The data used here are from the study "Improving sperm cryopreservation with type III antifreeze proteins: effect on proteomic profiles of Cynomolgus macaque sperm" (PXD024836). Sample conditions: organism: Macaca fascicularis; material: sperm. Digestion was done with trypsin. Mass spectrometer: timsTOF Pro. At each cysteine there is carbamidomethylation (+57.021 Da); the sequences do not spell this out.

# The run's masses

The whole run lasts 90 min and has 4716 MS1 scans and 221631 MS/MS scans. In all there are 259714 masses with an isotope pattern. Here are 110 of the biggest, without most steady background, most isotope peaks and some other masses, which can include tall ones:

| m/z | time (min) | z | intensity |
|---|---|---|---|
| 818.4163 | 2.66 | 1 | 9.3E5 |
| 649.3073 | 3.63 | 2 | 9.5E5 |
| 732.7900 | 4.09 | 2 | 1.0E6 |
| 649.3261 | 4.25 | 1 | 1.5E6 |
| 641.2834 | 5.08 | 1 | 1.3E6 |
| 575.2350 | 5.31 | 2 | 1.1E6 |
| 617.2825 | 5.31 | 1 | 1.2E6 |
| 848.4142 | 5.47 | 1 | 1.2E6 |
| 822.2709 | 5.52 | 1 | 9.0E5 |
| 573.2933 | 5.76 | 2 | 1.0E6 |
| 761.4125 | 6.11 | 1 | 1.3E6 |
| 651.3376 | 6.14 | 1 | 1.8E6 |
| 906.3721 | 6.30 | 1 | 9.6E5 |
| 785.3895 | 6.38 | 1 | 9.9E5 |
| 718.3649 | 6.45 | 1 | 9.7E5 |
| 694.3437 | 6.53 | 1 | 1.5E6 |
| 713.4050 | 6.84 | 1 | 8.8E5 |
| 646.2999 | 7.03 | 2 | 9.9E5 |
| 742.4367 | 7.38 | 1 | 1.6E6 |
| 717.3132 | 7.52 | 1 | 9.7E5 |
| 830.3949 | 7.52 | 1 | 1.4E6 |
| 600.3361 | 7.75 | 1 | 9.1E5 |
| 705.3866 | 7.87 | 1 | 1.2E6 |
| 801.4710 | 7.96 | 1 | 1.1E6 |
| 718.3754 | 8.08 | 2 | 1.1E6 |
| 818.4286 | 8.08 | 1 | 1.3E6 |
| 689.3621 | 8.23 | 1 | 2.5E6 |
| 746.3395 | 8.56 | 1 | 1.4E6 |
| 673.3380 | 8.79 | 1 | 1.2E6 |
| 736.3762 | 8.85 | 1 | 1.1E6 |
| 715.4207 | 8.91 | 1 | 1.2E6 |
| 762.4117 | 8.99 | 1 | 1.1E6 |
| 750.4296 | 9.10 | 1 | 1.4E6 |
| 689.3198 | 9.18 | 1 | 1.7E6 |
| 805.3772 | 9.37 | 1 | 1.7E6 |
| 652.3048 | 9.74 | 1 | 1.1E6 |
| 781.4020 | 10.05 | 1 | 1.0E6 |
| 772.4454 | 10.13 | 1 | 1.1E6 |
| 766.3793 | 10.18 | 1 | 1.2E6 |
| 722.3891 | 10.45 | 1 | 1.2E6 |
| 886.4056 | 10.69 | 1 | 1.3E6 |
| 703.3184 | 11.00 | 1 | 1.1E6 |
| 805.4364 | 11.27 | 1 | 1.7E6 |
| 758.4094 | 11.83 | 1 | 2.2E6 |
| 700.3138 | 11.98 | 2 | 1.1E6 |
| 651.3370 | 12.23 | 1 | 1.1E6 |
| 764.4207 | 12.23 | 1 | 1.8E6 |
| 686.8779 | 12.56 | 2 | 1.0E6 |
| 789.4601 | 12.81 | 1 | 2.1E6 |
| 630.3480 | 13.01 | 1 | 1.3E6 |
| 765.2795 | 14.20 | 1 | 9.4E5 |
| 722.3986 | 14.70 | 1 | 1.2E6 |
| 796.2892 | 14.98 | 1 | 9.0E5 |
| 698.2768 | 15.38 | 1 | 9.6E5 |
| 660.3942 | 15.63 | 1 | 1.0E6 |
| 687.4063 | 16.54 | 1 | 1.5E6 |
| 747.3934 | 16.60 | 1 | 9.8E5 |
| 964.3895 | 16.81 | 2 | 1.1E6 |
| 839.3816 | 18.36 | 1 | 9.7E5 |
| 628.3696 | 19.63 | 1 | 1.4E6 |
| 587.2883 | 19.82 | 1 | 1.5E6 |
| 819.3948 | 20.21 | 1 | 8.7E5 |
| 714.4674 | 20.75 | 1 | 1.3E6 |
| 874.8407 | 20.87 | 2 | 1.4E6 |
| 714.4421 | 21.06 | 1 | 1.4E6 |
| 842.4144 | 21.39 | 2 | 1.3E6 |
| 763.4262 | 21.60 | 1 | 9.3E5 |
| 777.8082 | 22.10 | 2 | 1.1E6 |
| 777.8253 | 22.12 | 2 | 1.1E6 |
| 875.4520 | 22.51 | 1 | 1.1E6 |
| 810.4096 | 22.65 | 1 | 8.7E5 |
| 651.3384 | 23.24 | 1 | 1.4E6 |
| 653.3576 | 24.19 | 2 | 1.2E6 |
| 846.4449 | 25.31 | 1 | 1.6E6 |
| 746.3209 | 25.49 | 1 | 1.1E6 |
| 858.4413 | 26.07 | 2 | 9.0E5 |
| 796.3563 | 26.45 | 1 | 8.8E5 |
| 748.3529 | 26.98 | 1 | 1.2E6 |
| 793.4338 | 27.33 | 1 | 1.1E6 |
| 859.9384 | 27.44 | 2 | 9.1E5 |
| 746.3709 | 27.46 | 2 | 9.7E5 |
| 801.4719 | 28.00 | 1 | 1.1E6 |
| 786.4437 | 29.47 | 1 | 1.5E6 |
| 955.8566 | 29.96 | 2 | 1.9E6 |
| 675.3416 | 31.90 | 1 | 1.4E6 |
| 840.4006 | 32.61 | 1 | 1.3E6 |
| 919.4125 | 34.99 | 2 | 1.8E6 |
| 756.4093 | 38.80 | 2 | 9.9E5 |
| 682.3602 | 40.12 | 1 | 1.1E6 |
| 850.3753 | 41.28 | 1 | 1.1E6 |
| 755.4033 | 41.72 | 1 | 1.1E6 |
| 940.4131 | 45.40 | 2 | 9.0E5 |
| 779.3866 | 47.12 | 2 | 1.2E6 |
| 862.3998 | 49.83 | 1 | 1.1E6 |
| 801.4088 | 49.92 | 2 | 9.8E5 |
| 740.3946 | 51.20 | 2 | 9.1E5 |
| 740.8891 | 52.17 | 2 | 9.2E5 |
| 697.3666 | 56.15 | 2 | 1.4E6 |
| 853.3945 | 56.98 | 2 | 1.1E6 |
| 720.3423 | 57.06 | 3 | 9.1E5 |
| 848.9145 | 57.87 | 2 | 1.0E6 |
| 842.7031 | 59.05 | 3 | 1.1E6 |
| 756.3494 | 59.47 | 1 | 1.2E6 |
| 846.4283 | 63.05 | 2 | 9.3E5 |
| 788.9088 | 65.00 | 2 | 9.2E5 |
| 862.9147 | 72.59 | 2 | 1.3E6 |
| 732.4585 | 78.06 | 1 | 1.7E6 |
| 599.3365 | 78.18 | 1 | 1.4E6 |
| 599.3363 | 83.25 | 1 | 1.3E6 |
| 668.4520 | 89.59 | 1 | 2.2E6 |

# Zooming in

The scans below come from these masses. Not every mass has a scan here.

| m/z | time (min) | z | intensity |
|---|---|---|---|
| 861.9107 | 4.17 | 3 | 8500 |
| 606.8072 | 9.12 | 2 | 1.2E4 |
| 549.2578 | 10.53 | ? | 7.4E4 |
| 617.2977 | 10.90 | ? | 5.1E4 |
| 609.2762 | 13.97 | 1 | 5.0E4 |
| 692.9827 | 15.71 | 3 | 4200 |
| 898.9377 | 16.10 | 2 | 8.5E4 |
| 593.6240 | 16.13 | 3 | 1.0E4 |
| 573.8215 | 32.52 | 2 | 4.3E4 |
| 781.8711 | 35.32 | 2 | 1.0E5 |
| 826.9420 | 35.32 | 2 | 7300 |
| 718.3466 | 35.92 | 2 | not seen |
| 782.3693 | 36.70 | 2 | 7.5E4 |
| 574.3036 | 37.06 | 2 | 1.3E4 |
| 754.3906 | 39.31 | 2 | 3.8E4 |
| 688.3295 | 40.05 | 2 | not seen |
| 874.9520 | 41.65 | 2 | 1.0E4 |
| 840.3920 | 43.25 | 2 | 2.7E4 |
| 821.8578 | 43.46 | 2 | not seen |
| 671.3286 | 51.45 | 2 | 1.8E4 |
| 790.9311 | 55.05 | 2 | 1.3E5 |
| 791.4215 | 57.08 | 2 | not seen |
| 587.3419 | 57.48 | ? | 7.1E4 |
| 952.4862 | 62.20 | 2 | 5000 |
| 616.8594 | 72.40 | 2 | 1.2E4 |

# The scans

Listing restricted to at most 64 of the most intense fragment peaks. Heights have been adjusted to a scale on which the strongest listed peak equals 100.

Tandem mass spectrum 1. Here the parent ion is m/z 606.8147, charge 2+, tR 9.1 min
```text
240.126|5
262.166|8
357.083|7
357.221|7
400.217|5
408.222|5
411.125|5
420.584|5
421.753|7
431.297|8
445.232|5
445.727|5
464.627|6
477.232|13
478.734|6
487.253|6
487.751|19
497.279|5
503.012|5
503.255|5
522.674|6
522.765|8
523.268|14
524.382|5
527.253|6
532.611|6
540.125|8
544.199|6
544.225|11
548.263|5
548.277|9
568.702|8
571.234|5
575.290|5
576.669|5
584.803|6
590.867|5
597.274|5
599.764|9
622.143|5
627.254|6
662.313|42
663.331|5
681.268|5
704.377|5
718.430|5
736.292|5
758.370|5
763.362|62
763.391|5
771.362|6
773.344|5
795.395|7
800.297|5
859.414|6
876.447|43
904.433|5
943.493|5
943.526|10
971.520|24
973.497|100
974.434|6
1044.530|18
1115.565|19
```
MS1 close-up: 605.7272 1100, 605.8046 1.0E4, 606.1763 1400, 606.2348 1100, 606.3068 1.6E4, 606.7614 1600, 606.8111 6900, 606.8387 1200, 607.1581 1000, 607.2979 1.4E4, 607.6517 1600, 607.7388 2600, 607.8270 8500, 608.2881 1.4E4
Peak annotations:
mz,ion
477.232,y4
548.277,y5 +A
662.313,y6 +N
763.362,y7 +T
876.447,y8 +L
973.497,y9 +P
487.253,y9++
1044.530,y10 +A
522.765,y10++
1115.565,y11 +A
859.414,y8-NH3
478.734,y9-NH3++
400.217,int. LTNA
Peptide call: PAAPLTNASSQR
ID confidence: 0.99

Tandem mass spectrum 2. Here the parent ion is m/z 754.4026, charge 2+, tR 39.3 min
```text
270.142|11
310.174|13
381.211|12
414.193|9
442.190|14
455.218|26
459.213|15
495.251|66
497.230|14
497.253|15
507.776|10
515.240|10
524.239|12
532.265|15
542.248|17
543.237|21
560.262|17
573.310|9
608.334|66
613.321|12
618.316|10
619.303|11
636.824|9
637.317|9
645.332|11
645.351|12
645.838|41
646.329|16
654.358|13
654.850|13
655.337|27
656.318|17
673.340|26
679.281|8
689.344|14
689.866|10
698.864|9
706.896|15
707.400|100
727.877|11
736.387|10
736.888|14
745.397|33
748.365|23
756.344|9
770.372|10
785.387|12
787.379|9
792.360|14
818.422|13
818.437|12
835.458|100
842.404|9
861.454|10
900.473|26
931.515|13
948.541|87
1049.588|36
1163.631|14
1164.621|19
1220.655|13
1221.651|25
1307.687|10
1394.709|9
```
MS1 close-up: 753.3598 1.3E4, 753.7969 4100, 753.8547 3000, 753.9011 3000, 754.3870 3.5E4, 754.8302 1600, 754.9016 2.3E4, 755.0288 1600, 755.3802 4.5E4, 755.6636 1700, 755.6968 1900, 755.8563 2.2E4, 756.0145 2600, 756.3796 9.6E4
Peak annotations:
mz,ion
310.174,y2 +YK
381.211,y3 +A
495.251,y4 +N
608.334,y5 +L
707.400,y6 +V
835.458,y7 +Q
948.541,y8 +L
1049.588,y9 +T
1163.631,y10 +N
1220.655,y11 +G
1307.687,y12 +S
1394.709,y13 +S
459.213,b5
560.262,b6 +T
673.340,b7 +L
900.473,b9 +QV
818.437,y7-NH3
931.515,y8-NH3
573.310,y10-H2O++
645.351,y12-H2O++
645.838,y12-NH3++
689.344,y13-NH3++
270.142,b3-H2O
442.190,b5-NH3
542.248,b6-H2O
543.237,b6-NH3
655.337,b7-H2O
656.318,b7-NH3
532.265,a6
745.397,precursor-H2O++
Peptide call: LSSGNTLQVLNAYK
ID confidence: 0.99

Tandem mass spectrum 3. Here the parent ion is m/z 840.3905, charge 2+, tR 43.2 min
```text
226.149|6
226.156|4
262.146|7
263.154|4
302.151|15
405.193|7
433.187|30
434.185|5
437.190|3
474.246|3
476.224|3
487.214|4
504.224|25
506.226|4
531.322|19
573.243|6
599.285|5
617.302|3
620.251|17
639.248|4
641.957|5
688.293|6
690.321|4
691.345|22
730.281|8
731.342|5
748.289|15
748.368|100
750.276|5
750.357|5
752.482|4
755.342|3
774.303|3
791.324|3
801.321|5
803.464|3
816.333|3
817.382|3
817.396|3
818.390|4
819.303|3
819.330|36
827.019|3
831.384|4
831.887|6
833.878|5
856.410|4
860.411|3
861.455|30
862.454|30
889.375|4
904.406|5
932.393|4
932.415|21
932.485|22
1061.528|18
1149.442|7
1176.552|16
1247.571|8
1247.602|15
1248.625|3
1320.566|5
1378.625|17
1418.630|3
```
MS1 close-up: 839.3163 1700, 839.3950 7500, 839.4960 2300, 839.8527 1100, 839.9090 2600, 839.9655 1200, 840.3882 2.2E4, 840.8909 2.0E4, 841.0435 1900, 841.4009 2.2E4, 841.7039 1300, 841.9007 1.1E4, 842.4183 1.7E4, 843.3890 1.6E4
Peak annotations:
mz,ion
262.146,y2 +SR
531.322,y5 +GLV
691.345,y6 +C
748.368,y7 +G
861.455,y8 +L
932.485,y9 +A
1061.528,y10 +E
1176.552,y11 +D
1247.602,y12 +A
1378.625,y13 +M
302.151,b2 +[Delta:H(2)C(2)]-KM[Oxidation]
433.187,b3 +M
504.224,b4 +A
748.289,b6 +DE
819.330,b7 +A
932.415,b8 +L
1149.442,b10 +GC
1418.630,b13 +GLV
731.342,y7-NH3
730.281,b6-H2O
801.321,b7-H2O
405.193,a3
831.384,precursor-H2O++
831.887,precursor-NH3++
862.454,y8 isotope
Peptide call: [Delta:H(2)C(2)]-KM[Oxidation]MADEALGCGLVSR
ID confidence: 0.80
Other candidates: none of these - 0.20

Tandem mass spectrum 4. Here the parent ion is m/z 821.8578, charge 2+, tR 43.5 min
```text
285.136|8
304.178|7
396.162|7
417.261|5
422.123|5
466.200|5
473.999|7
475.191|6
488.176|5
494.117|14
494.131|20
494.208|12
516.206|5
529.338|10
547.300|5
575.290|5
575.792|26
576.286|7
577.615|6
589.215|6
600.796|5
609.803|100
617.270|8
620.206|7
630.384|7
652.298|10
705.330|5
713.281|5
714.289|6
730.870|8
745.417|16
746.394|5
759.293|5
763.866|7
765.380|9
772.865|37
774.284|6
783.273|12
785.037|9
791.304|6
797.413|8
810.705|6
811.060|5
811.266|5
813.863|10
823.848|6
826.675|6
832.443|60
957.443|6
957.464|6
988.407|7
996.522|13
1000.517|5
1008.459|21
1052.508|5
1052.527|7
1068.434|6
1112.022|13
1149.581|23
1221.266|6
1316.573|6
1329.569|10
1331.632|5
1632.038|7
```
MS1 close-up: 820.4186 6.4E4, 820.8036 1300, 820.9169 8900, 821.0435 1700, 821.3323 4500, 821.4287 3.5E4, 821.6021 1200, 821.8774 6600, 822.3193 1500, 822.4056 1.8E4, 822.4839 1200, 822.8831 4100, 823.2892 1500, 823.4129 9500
Peak annotations:
mz,ion
529.338,y4
630.384,y5 +T
745.417,y6 +D
832.443,y7 +S
1052.527,y9 +GY
1149.581,y10 +P
575.290,y10++
1316.573,y11 +S[Phospho]
494.131,b3 +YYS[Phospho]
811.266,b6 +PGY
609.803,y11-H3PO4++
396.162,b3-H3PO4
713.281,b6-H3PO4
772.865,precursor-H3PO4++
Peptide call: YYS[Phospho]PGYSDTLLQR
ID confidence: 0.99

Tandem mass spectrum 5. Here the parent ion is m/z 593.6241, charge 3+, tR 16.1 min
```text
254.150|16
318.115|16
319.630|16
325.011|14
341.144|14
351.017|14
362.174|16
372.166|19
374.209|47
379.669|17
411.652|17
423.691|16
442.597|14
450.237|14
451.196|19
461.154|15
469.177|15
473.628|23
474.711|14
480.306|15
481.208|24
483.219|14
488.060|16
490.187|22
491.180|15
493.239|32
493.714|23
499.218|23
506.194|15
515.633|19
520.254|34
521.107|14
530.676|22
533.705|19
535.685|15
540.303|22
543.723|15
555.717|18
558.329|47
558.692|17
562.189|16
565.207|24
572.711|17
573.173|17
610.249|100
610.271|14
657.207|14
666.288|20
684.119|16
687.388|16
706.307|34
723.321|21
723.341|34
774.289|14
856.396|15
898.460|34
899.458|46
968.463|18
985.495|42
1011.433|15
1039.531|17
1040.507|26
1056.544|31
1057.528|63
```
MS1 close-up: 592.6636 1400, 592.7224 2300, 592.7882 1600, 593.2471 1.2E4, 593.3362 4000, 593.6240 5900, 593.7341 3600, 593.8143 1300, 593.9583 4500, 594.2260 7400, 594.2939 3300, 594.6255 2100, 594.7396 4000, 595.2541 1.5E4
Peak annotations:
mz,ion
374.209,y3 +AQR
558.329,y5 +AL
898.460,y8 +ET[Dehydrated]Q
985.495,y9 +S
1056.544,y10 +A
610.249,b5
723.341,b6 +L
362.174,b6++
968.463,y9-NH3
520.254,y10-NH3++
706.307,b6-NH3
341.144,int. ET[Dehydrated]Q
Peptide call: HESQQLASET[Dehydrated]QALAQR
ID confidence: 0.20
Other candidates: HESQQLASE[Dehydrated]TQALAQR - 0.10; HESQQLAS[Dehydrated]ETQALAQR - 0.05; none of these - 0.65

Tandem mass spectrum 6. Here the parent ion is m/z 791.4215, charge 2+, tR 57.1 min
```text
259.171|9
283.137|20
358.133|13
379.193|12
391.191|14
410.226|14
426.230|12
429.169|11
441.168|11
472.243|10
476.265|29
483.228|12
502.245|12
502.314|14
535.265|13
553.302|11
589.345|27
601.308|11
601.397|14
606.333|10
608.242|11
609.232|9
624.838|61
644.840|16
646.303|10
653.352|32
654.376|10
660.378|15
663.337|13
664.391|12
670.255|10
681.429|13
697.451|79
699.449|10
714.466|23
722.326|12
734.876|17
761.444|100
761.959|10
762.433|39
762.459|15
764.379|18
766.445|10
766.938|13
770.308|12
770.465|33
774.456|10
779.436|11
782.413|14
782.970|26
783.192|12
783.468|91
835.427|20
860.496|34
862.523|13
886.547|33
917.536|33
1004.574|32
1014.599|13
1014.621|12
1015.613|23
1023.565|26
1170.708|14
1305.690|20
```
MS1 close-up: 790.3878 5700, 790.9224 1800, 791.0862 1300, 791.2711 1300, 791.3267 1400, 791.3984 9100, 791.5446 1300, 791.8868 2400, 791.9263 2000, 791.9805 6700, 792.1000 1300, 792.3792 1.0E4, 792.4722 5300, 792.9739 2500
Peak annotations:
mz,ion
476.265,y4
589.345,y5 +I
660.378,y6 +A
761.444,y7 +T
860.496,y8 +V
1023.565,y9 +Y
624.838,y11++ +PQ
1305.690,y12 +G
653.352,y12++
644.840,y12-NH3++
782.413,precursor-H2O++
283.137,int. GPQ
391.191,int. QYV
Peptide call: YLGPQYVTAITN[Deamidated]LK
ID confidence: 0.95

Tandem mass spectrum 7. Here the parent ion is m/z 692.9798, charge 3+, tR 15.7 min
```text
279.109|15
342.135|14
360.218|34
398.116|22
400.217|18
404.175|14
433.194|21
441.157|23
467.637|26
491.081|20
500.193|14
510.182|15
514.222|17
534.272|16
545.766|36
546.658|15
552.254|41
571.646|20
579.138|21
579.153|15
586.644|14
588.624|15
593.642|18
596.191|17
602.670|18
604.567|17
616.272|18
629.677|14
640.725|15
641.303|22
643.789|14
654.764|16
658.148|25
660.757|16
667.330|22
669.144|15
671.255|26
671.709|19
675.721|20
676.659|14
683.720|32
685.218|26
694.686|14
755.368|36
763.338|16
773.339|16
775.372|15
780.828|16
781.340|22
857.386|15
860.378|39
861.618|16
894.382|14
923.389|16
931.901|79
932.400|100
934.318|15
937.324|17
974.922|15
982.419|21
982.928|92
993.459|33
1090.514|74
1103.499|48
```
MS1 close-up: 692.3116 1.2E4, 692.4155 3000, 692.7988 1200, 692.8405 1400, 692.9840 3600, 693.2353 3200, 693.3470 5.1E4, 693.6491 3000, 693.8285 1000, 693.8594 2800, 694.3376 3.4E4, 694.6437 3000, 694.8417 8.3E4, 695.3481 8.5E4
Peak annotations:
mz,ion
667.330,y5
1103.499,y9
552.254,y9++
931.901,y17++
982.419,y18++ +T
894.382,y16-H2O++
923.389,y17-NH3++
932.400,y17++ isotope
Peptide call: LTGSSAQEEAPDHSYESLR
ID confidence: 0.60
Other candidates: none of these - 0.40

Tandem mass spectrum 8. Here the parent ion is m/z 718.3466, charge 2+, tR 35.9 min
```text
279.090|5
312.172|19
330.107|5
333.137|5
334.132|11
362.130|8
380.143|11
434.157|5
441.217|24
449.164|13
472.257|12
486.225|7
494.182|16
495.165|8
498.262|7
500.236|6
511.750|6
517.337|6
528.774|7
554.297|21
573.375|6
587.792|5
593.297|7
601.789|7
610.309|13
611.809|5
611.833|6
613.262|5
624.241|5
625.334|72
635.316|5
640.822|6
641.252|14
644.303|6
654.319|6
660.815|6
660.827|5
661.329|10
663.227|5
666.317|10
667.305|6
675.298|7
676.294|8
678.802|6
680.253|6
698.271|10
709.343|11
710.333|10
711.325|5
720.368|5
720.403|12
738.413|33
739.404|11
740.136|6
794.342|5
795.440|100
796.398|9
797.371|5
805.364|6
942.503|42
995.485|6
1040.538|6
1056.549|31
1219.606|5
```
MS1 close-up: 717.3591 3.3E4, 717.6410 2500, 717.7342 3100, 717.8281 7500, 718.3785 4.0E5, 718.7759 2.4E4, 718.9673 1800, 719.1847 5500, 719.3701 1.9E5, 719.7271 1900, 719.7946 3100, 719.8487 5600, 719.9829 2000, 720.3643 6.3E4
Peak annotations:
mz,ion
312.172,y2 +HR
441.217,y3 +E
554.297,y4 +L
625.334,y5 +A
738.413,y6 +I
795.440,y7 +G
942.503,y8 +F
1056.549,y9 +N
528.774,y9++
1219.606,y10 +Y
610.309,y10++
660.827,y11++ +T
380.143,b3 +DTY
494.182,b4 +N
641.252,b5 +F
698.271,b6 +G
995.485,b9 +IAL
720.403,y6-H2O
601.789,y10-NH3++
362.130,b3-H2O
680.253,b6-H2O
709.343,precursor-H2O++
Peptide call: DTYNFGIALEHR
ID confidence: 0.99

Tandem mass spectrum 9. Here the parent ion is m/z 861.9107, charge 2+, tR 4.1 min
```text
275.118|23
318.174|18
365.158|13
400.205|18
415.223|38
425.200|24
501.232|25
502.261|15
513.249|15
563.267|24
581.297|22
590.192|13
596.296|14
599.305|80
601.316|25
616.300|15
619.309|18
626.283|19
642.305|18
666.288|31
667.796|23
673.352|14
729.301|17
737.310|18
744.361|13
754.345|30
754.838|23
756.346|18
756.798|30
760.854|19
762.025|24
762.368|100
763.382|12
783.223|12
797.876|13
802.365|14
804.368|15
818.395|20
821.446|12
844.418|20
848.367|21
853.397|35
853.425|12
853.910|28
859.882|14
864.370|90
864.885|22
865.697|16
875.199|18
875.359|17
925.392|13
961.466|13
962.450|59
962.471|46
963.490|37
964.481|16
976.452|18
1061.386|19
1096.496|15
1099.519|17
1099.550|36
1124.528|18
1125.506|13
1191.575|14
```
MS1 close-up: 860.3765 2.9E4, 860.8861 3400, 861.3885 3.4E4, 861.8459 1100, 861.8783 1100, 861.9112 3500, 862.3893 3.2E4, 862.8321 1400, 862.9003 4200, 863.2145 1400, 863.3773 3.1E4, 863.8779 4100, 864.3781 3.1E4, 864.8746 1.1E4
Peak annotations:
mz,ion
318.174,y3 +GNK
415.223,y4 +P
502.261,y5 +S
599.305,y6 +P
1096.496,y10
763.382,b6
963.490,b8 +SI
581.297,y6-H2O
Peptide call: SKCLHHSICPSPGNK as its M+1 isotope
ID confidence: 0.40
Other candidates: none of these - 0.60

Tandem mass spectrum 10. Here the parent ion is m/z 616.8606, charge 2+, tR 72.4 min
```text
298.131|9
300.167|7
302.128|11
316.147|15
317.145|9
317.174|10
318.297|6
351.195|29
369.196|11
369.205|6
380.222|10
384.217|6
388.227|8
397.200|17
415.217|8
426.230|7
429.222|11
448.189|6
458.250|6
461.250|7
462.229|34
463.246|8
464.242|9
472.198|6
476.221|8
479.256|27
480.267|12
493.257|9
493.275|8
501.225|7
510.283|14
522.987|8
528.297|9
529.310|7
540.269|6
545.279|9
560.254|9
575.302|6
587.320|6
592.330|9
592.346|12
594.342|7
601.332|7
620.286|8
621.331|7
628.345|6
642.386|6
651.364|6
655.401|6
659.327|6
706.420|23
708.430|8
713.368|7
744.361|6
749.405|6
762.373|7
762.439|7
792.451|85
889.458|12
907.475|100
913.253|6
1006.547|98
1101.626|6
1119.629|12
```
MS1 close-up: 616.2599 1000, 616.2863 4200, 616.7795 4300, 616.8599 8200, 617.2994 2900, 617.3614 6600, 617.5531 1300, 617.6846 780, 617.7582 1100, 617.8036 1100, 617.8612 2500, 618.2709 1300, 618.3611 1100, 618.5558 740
Peak annotations:
mz,ion
351.195,y3 +GFK
479.256,y4 +Q
792.451,y7 +SIL
907.475,y8 +D
1006.547,y9 +V
1119.629,y10 +L
528.297,b5
462.229,y4-NH3
1101.626,y10-H2O
510.283,b5-H2O
316.147,int. DSI
415.217,int. LVDS
Peptide call: LLVDSILQGFK
ID confidence: 0.99

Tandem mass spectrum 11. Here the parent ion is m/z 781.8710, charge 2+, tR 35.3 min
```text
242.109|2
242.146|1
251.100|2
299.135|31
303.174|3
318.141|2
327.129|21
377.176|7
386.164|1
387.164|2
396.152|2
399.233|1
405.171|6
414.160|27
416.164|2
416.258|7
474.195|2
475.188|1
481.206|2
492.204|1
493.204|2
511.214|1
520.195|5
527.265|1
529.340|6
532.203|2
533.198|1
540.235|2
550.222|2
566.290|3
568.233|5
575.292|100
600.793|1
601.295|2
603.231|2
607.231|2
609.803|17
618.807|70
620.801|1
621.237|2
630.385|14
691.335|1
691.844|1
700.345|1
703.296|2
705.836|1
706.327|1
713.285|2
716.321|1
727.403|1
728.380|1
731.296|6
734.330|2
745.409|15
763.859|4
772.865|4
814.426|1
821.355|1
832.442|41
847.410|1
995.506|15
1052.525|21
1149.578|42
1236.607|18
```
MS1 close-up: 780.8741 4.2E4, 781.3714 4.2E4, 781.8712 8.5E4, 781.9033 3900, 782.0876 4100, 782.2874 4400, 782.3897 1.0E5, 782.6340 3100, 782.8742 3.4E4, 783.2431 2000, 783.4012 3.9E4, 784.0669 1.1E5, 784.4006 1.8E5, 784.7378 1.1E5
Relative to scan 4, this peptide measures about 79.97 Da lighter. Recurring here: scan 4's y4, y5, y6, y7, y9, y10 and y10++. Shifted by that mass: scan 4's b3 to 414.160, b6 to 731.296, y11 to 1236.607.
Peak annotations:
mz,ion
303.174,y2 +QR
416.258,y3 +L
529.340,y4 +L
630.385,y5 +T
745.409,y6 +D
832.442,y7 +S
995.506,y8 +Y
1052.525,y9 +G
1149.578,y10 +P
575.292,y10++
1236.607,y11 +S
618.807,y11++
700.345,y12++ +Y
327.129,b2 +YY
414.160,b3 +S
511.214,b4 +P
568.233,b5 +G
731.296,b6 +Y
399.233,y3-NH3
727.403,y6-H2O
728.380,y6-NH3
814.426,y7-H2O
566.290,y10-H2O++
609.803,y11-H2O++
691.335,y12-H2O++
396.152,b3-H2O
493.204,b4-H2O
550.222,b5-H2O
713.285,b6-H2O
299.135,a2
386.164,a3
540.235,a5
703.296,a6
772.865,precursor-H2O++
242.109,int. SPG
242.146,int. LQ
251.100,int. YS
318.141,int. PGY
405.171,int. YSPG
520.195,int. PGYSD
Peptide call: YYSPGYSDTLLQR
ID confidence: 0.99

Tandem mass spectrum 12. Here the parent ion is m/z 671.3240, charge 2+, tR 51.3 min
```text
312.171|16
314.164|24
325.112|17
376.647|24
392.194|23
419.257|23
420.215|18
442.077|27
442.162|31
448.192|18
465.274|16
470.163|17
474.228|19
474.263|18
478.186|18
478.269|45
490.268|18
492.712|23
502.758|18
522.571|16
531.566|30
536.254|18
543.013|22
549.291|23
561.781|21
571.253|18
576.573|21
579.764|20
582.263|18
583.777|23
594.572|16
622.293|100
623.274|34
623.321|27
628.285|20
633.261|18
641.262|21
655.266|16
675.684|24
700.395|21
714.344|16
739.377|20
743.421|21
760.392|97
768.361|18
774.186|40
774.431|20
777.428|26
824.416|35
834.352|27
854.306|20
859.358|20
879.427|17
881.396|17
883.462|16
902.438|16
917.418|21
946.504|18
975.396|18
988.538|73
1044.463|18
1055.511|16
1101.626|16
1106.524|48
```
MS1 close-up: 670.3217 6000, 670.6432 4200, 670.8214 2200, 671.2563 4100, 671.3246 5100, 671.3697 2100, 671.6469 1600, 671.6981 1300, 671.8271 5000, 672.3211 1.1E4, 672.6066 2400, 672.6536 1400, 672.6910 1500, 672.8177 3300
Peak annotations: -
Peptide call: no peptide assigned

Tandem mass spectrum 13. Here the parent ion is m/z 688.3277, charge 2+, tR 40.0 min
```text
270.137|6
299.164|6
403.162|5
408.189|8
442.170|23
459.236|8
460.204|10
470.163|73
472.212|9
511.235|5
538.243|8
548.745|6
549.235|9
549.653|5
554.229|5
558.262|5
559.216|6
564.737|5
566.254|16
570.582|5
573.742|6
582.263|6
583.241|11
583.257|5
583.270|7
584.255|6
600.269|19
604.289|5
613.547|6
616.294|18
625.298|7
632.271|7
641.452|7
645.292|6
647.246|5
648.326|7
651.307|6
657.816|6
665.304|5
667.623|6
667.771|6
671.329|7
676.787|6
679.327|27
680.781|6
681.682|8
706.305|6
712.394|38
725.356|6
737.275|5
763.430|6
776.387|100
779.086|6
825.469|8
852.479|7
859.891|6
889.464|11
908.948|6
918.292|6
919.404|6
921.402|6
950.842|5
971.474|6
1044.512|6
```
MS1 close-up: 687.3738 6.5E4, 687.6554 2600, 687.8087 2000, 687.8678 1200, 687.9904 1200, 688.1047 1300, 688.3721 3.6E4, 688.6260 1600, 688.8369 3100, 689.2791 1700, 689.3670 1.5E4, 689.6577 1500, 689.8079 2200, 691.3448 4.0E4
Peak annotations:
mz,ion
408.189,y3 +M[Oxidation]NK
566.254,y5 +SA
776.387,y7 +PI
889.464,y8 +L
600.269,b5
712.394,y7-CH4SO
825.469,y8-CH4SO
470.163,b4-NH3
582.263,b5-H2O
583.241,b5-NH3
679.327,precursor-H2O++
472.212,int. N[Deamidated]GWL
Peptide call: QN[Deamidated]GWLPISAM[Oxidation]NK
ID confidence: 0.50
Other candidates: none of these - 0.50

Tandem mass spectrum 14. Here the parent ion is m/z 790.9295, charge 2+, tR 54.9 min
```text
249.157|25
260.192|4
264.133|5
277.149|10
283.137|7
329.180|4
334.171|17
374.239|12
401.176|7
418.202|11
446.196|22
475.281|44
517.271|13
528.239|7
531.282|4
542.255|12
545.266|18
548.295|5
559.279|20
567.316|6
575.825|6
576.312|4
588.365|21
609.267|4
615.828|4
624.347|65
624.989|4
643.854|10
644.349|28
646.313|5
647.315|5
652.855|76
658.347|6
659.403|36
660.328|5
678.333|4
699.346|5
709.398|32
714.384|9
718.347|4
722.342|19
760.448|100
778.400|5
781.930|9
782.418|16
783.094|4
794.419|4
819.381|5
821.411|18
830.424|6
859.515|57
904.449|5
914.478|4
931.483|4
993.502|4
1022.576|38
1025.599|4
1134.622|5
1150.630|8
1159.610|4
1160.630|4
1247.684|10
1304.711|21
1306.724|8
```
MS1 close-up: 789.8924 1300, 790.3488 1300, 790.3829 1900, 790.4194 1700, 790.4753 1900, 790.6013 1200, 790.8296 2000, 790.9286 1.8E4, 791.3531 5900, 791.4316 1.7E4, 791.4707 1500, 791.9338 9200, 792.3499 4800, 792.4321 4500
Against scan 6, the neutral mass is about 0.98 Da lighter. Moved by the same mass: that scan's y4 to 475.281, y5 to 588.365, y6 to 659.403, y7 to 760.448, y8 to 859.515.
Peak annotations:
mz,ion
260.192,y2 +LK
374.239,y3 +N
475.281,y4 +T
588.365,y5 +I
659.403,y6 +A
760.448,y7 +T
859.515,y8 +V
1022.576,y9 +Y
1150.630,y10 +Q
575.825,y10++
1247.684,y11 +P
624.347,y11++
1304.711,y12 +G
652.855,y12++
709.398,y13++ +L
277.149,b2 +YL
334.171,b3 +G
559.279,b5 +PQ
722.342,b6 +Y
821.411,b7 +V
993.502,b9 +TA
615.828,y11-NH3++
643.854,y12-H2O++
644.349,y12-NH3++
542.255,b5-NH3
904.449,b8-H2O
249.157,a2
531.282,a5
781.930,precursor-H2O++
782.418,precursor-NH3++
283.137,int. GPQ
329.180,int. ITN
446.196,int. GPQY
660.328,int. PQYVTA
Peptide call: YLGPQYVTAITNLK
ID confidence: 0.99

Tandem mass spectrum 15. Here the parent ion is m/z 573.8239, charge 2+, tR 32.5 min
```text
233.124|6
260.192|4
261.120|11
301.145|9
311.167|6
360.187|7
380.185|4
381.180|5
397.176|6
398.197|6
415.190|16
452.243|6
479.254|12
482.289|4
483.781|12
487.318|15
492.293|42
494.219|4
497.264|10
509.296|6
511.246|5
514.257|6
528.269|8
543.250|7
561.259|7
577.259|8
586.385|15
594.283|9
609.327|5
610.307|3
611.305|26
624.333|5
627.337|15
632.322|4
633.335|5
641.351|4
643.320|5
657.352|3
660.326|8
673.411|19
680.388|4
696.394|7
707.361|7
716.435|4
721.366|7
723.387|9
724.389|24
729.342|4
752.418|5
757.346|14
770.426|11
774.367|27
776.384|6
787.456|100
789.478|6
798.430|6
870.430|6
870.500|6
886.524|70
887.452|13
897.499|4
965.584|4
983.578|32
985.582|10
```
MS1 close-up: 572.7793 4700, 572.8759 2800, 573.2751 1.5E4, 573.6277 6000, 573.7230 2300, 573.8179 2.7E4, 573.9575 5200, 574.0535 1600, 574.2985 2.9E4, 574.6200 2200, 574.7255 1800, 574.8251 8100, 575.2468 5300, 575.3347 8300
Peak annotations:
mz,ion
260.192,y2 +LK
487.318,y4 +NI
586.385,y5 +V
673.411,y6 +S
787.456,y7 +N
886.524,y8 +V
983.578,y9 +P
492.293,y9++
261.120,b2 +YP
360.187,b3 +V
561.259,b5 +NS
660.326,b6 +V
774.367,b7 +N
887.452,b8 +I
770.426,y7-NH3
483.781,y9-NH3++
543.250,b5-H2O
757.346,b7-NH3
870.430,b8-NH3
233.124,a2
301.145,int. VNS
311.167,int. PVN
398.197,int. PVNS
415.190,int. NSVN
497.264,int. PVNSV
611.305,int. PVNSVN
Peptide call: YPVNSVNILK
ID confidence: 0.99

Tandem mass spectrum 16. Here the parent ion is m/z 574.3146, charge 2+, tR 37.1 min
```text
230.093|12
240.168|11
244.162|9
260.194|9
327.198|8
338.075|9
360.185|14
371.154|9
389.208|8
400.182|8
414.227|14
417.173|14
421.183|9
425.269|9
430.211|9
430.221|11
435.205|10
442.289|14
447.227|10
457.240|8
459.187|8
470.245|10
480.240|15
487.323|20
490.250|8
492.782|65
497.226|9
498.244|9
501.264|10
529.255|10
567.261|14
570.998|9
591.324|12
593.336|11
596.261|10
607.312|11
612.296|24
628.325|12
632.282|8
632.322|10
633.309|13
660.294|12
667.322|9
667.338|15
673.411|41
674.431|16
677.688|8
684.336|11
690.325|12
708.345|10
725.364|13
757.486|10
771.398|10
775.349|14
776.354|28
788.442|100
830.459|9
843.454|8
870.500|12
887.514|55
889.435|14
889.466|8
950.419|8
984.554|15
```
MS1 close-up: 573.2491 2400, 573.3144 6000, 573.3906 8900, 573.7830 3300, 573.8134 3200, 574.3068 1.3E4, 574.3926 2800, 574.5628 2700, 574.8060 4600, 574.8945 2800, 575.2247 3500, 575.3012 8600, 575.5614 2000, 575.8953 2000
Compared with scan 15, this peptide measures about 0.98 Da heavier. The peaks in common include scan 15's b3, y2, y4 and y6. Shifted by that mass, divided by the ion's charge: that scan's b7 to 775.349, y7 to 788.442, y8 to 887.514, y9 to 984.554, y9++ to 492.782.
Peak annotations:
mz,ion
260.194,y2 +LK
487.323,y4 +NI
673.411,y6 +SV
788.442,y7 +N[Deamidated]
887.514,y8 +V
984.554,y9 +P
492.782,y9++
360.185,b3 +YPV
775.349,b7
771.398,y7-NH3
327.198,int. VNI
414.227,int. SVNI
498.244,int. PVN[Deamidated]SV
Peptide call: YPVN[Deamidated]SVNILK
ID confidence: 0.98

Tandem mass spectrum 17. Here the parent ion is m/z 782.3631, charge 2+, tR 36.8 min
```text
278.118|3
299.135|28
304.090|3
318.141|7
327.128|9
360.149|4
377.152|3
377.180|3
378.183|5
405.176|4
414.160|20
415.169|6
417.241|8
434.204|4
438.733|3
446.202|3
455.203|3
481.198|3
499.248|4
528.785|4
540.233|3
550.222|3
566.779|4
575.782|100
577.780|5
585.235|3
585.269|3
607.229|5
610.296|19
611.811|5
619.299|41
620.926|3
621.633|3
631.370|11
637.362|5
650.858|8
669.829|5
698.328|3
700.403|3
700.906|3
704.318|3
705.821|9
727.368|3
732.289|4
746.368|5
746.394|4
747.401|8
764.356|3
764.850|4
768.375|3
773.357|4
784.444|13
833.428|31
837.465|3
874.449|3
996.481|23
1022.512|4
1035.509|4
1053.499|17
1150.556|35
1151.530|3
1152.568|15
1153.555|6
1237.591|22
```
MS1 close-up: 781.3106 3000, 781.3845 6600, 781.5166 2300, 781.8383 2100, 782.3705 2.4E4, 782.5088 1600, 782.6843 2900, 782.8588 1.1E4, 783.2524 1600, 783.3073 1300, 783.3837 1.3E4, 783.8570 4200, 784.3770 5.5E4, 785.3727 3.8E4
Relative to scan 11, the neutral mass is about 0.98 Da heavier. Recurring here: that scan's b2 and b3. Shifted by that mass: scan 11's y3 to 417.241, y5 to 631.370, y6 to 746.394, y7 to 833.428, y8 to 996.481.
Peak annotations:
mz,ion
417.241,y3 +LQ[Deamidated]R
631.370,y5 +TL
746.394,y6 +D
833.428,y7 +S
996.481,y8 +Y
1053.499,y9 +G
1150.556,y10 +P
575.782,y10++
1237.591,y11 +S
619.299,y11++
327.128,b2 +YY
414.160,b3 +S
1035.509,y9-H2O
566.779,y10-H2O++
610.296,y11-H2O++
550.222,b5-H2O
299.135,a2
773.357,precursor-H2O++
318.141,int. PGY
Peptide call: YYSPGYSDTLLQ[Deamidated]R
ID confidence: 0.98

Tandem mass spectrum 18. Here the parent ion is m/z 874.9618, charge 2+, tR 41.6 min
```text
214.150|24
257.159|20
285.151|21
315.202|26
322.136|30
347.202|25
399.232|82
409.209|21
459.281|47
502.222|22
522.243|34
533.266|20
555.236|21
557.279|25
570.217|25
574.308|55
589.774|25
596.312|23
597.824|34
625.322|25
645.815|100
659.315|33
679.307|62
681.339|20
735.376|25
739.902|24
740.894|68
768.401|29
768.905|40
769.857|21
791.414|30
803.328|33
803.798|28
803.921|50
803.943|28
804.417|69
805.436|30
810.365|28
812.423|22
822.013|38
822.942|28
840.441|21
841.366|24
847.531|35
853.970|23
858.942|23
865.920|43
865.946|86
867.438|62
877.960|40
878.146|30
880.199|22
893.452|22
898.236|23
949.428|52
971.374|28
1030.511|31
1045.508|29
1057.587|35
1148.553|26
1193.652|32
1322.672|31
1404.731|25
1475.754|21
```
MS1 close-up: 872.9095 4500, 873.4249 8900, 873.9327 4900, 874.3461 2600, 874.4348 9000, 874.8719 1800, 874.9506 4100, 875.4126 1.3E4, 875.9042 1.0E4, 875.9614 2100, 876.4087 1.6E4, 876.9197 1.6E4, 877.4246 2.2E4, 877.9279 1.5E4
Peak annotations:
mz,ion
459.281,y4
574.308,y5 +D
1193.652,y10
1322.672,y11 +E
739.902,y13++ +GV
768.401,y14++ +G
803.921,y15++ +A
949.428,b10
645.815,b13++ +LLD
257.159,y2-H2O
557.279,y5-NH3
1404.731,y12-NH3
409.209,b6-H2O
1045.508,b11-NH3
865.946,precursor-H2O++
768.905,y14++ isotope
804.417,y15++ isotope
Peptide call: AAAGGVEHQQLLDLAQK
ID confidence: 0.85
Other candidates: none of these - 0.15

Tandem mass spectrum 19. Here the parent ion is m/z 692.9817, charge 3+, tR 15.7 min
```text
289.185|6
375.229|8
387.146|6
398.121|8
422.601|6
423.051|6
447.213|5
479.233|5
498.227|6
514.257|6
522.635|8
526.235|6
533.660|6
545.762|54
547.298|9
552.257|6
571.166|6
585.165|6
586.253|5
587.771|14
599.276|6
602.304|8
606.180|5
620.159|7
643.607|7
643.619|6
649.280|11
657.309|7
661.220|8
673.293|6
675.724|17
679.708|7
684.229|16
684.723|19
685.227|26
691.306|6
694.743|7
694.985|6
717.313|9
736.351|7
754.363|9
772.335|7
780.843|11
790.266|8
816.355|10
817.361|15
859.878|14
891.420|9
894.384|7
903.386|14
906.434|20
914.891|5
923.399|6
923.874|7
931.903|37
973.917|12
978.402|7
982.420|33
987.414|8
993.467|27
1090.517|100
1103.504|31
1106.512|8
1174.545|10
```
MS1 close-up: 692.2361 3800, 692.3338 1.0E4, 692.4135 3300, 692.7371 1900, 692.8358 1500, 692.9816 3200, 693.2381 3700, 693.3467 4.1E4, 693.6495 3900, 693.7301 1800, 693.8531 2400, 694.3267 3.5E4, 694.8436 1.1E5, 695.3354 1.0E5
Peak annotations:
mz,ion
375.229,y3 +SLR
754.363,y6 +SYE
891.420,y7 +H
1103.504,y9 +PD
552.257,y9++
1174.545,y10 +A
587.771,y10++
780.843,y13++ +QEE
816.355,y14++ +A
859.878,y15++ +S
903.386,y16++ +S
931.903,y17++ +G
982.420,y18++ +T
736.351,y6-H2O
772.335,y13-NH3++
894.384,y16-H2O++
923.399,y17-NH3++
973.917,y18-NH3++
387.146,int. QEE
Peptide call: LTGSSAQEEAPDHSYESLR
ID confidence: 0.99

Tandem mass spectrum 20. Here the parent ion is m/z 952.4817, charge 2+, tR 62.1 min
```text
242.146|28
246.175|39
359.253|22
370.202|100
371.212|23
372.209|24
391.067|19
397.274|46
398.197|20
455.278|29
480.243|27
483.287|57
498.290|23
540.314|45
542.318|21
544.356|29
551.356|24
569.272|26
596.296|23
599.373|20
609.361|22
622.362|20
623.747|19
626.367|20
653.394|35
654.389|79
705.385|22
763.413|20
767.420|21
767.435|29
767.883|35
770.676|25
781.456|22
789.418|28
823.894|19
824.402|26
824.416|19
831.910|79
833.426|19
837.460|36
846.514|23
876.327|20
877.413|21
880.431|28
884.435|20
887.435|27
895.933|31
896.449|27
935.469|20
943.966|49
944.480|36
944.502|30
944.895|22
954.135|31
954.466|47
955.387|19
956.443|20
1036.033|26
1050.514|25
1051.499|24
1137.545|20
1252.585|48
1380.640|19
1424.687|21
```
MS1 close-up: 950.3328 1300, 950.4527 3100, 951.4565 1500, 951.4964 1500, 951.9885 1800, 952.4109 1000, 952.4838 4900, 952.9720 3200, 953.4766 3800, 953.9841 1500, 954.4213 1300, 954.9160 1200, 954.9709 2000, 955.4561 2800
Peak annotations:
mz,ion
246.175,y2 +VK
789.418,y7
1050.514,y9 +TC
1137.545,y10 +S
569.272,y10++
767.883,y14++
831.910,y15++ +Q
895.933,y16++ +Q
242.146,b2 +LQ
370.202,b3 +Q
483.287,b4 +L
540.314,b5 +G
653.394,b6 +L
767.435,b7 +N
887.435,y16-NH3++
837.460,b8-NH3
943.966,precursor-NH3++
Peptide call: LQQLGLNSTCDDSILVK
ID confidence: 0.55
Other candidates: none of these - 0.45

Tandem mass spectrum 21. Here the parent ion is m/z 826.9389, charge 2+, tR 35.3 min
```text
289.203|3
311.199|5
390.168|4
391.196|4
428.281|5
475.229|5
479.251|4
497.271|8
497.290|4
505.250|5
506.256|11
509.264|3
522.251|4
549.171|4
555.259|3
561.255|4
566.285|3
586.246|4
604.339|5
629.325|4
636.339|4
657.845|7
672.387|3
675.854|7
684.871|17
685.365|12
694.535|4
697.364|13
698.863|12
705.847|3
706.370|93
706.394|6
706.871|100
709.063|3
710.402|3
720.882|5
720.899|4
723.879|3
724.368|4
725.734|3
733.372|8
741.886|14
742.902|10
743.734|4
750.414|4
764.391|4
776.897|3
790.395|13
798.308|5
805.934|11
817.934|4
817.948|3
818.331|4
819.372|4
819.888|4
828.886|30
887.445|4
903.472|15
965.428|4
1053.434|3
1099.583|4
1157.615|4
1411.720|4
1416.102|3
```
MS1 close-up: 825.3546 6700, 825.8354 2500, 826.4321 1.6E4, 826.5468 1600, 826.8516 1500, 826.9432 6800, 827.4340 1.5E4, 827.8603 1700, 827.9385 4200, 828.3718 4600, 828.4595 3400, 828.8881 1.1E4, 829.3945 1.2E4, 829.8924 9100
Peak annotations:
mz,ion
505.250,y4
790.395,y6 +NK[Carbamyl]
903.472,y7 +I
1099.583,y9 +PV
629.325,y11++ +TG
657.845,y12++ +G
1411.720,y13 +P
706.370,y13++
741.886,y14++ +A
497.271,b6
750.414,b9 +GPV
697.364,y13-H2O++
733.372,y14-NH3++
479.251,b6-H2O
817.948,precursor-H2O++
509.264,int. PGTGPV
706.871,y13++ isotope
Peptide call: GIAPGTGPVINK[Carbamyl]GCLR
ID confidence: 0.75
Other candidates: none of these - 0.25

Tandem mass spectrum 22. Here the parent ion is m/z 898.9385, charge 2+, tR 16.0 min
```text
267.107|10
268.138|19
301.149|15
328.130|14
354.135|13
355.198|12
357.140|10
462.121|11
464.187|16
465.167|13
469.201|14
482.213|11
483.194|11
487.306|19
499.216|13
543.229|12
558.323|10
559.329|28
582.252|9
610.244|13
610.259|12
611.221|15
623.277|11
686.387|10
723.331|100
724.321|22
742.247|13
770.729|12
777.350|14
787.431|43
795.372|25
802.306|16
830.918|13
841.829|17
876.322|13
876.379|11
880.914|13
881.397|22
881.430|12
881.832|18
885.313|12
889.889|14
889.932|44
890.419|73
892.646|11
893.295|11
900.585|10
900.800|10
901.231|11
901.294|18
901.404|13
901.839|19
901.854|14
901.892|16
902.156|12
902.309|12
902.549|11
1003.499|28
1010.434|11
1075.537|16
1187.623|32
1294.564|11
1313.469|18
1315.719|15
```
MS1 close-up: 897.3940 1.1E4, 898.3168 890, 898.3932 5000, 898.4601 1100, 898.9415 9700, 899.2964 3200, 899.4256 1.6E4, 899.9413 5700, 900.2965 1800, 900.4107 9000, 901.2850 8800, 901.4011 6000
Peak annotations:
mz,ion
487.306,y4
558.323,y5 +A
686.387,y6 +Q
787.431,y7 +T
1003.499,y9 +SE
1187.623,y11 +LA
267.107,b2 +HE
354.135,b3 +S
610.259,b5 +QQ
723.331,b6 +L
881.397,b8 +AS
1010.434,b9 +E
464.187,b4-H2O
465.167,b4-NH3
777.350,b7-NH3
582.252,a5
889.932,precursor-H2O++
890.419,precursor-NH3++
301.149,int. TQA
Peptide call: HESQQLASETQALAQR
ID confidence: 0.99

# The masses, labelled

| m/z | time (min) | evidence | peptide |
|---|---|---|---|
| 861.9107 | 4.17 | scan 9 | SKCLHHSICPSPGNK as its M+1 isotope (only a guess) |
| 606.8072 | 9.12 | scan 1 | PAAPLTNASSQR |
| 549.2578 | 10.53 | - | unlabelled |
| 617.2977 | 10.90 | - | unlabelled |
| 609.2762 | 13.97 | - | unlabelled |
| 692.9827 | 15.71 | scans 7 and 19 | LTGSSAQEEAPDHSYESLR |
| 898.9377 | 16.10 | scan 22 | HESQQLASETQALAQR |
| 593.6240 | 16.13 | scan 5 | HESQQLASET[Dehydrated]QALAQR (only a guess) |
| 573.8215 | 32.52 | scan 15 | YPVNSVNILK |
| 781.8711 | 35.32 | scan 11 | YYSPGYSDTLLQR |
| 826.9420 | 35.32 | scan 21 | GIAPGTGPVINK[Carbamyl]GCLR (uncertain) |
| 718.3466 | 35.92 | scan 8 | DTYNFGIALEHR |
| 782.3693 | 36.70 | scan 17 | YYSPGYSDTLLQ[Deamidated]R |
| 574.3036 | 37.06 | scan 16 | YPVN[Deamidated]SVNILK |
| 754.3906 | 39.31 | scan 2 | LSSGNTLQVLNAYK |
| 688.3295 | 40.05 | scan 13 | QN[Deamidated]GWLPISAM[Oxidation]NK (only a guess) |
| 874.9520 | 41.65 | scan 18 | AAAGGVEHQQLLDLAQK |
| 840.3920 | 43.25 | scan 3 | [Delta:H(2)C(2)]-KM[Oxidation]MADEALGCGLVSR (uncertain) |
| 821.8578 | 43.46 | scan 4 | YYS[Phospho]PGYSDTLLQR |
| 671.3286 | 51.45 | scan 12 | unlabelled |
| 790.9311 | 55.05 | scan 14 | YLGPQYVTAITNLK |
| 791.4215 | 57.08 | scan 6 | YLGPQYVTAITN[Deamidated]LK |
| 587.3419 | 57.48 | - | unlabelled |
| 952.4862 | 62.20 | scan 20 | LQQLGLNSTCDDSILVK (uncertain) |
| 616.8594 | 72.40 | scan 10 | LLVDSILQGFK |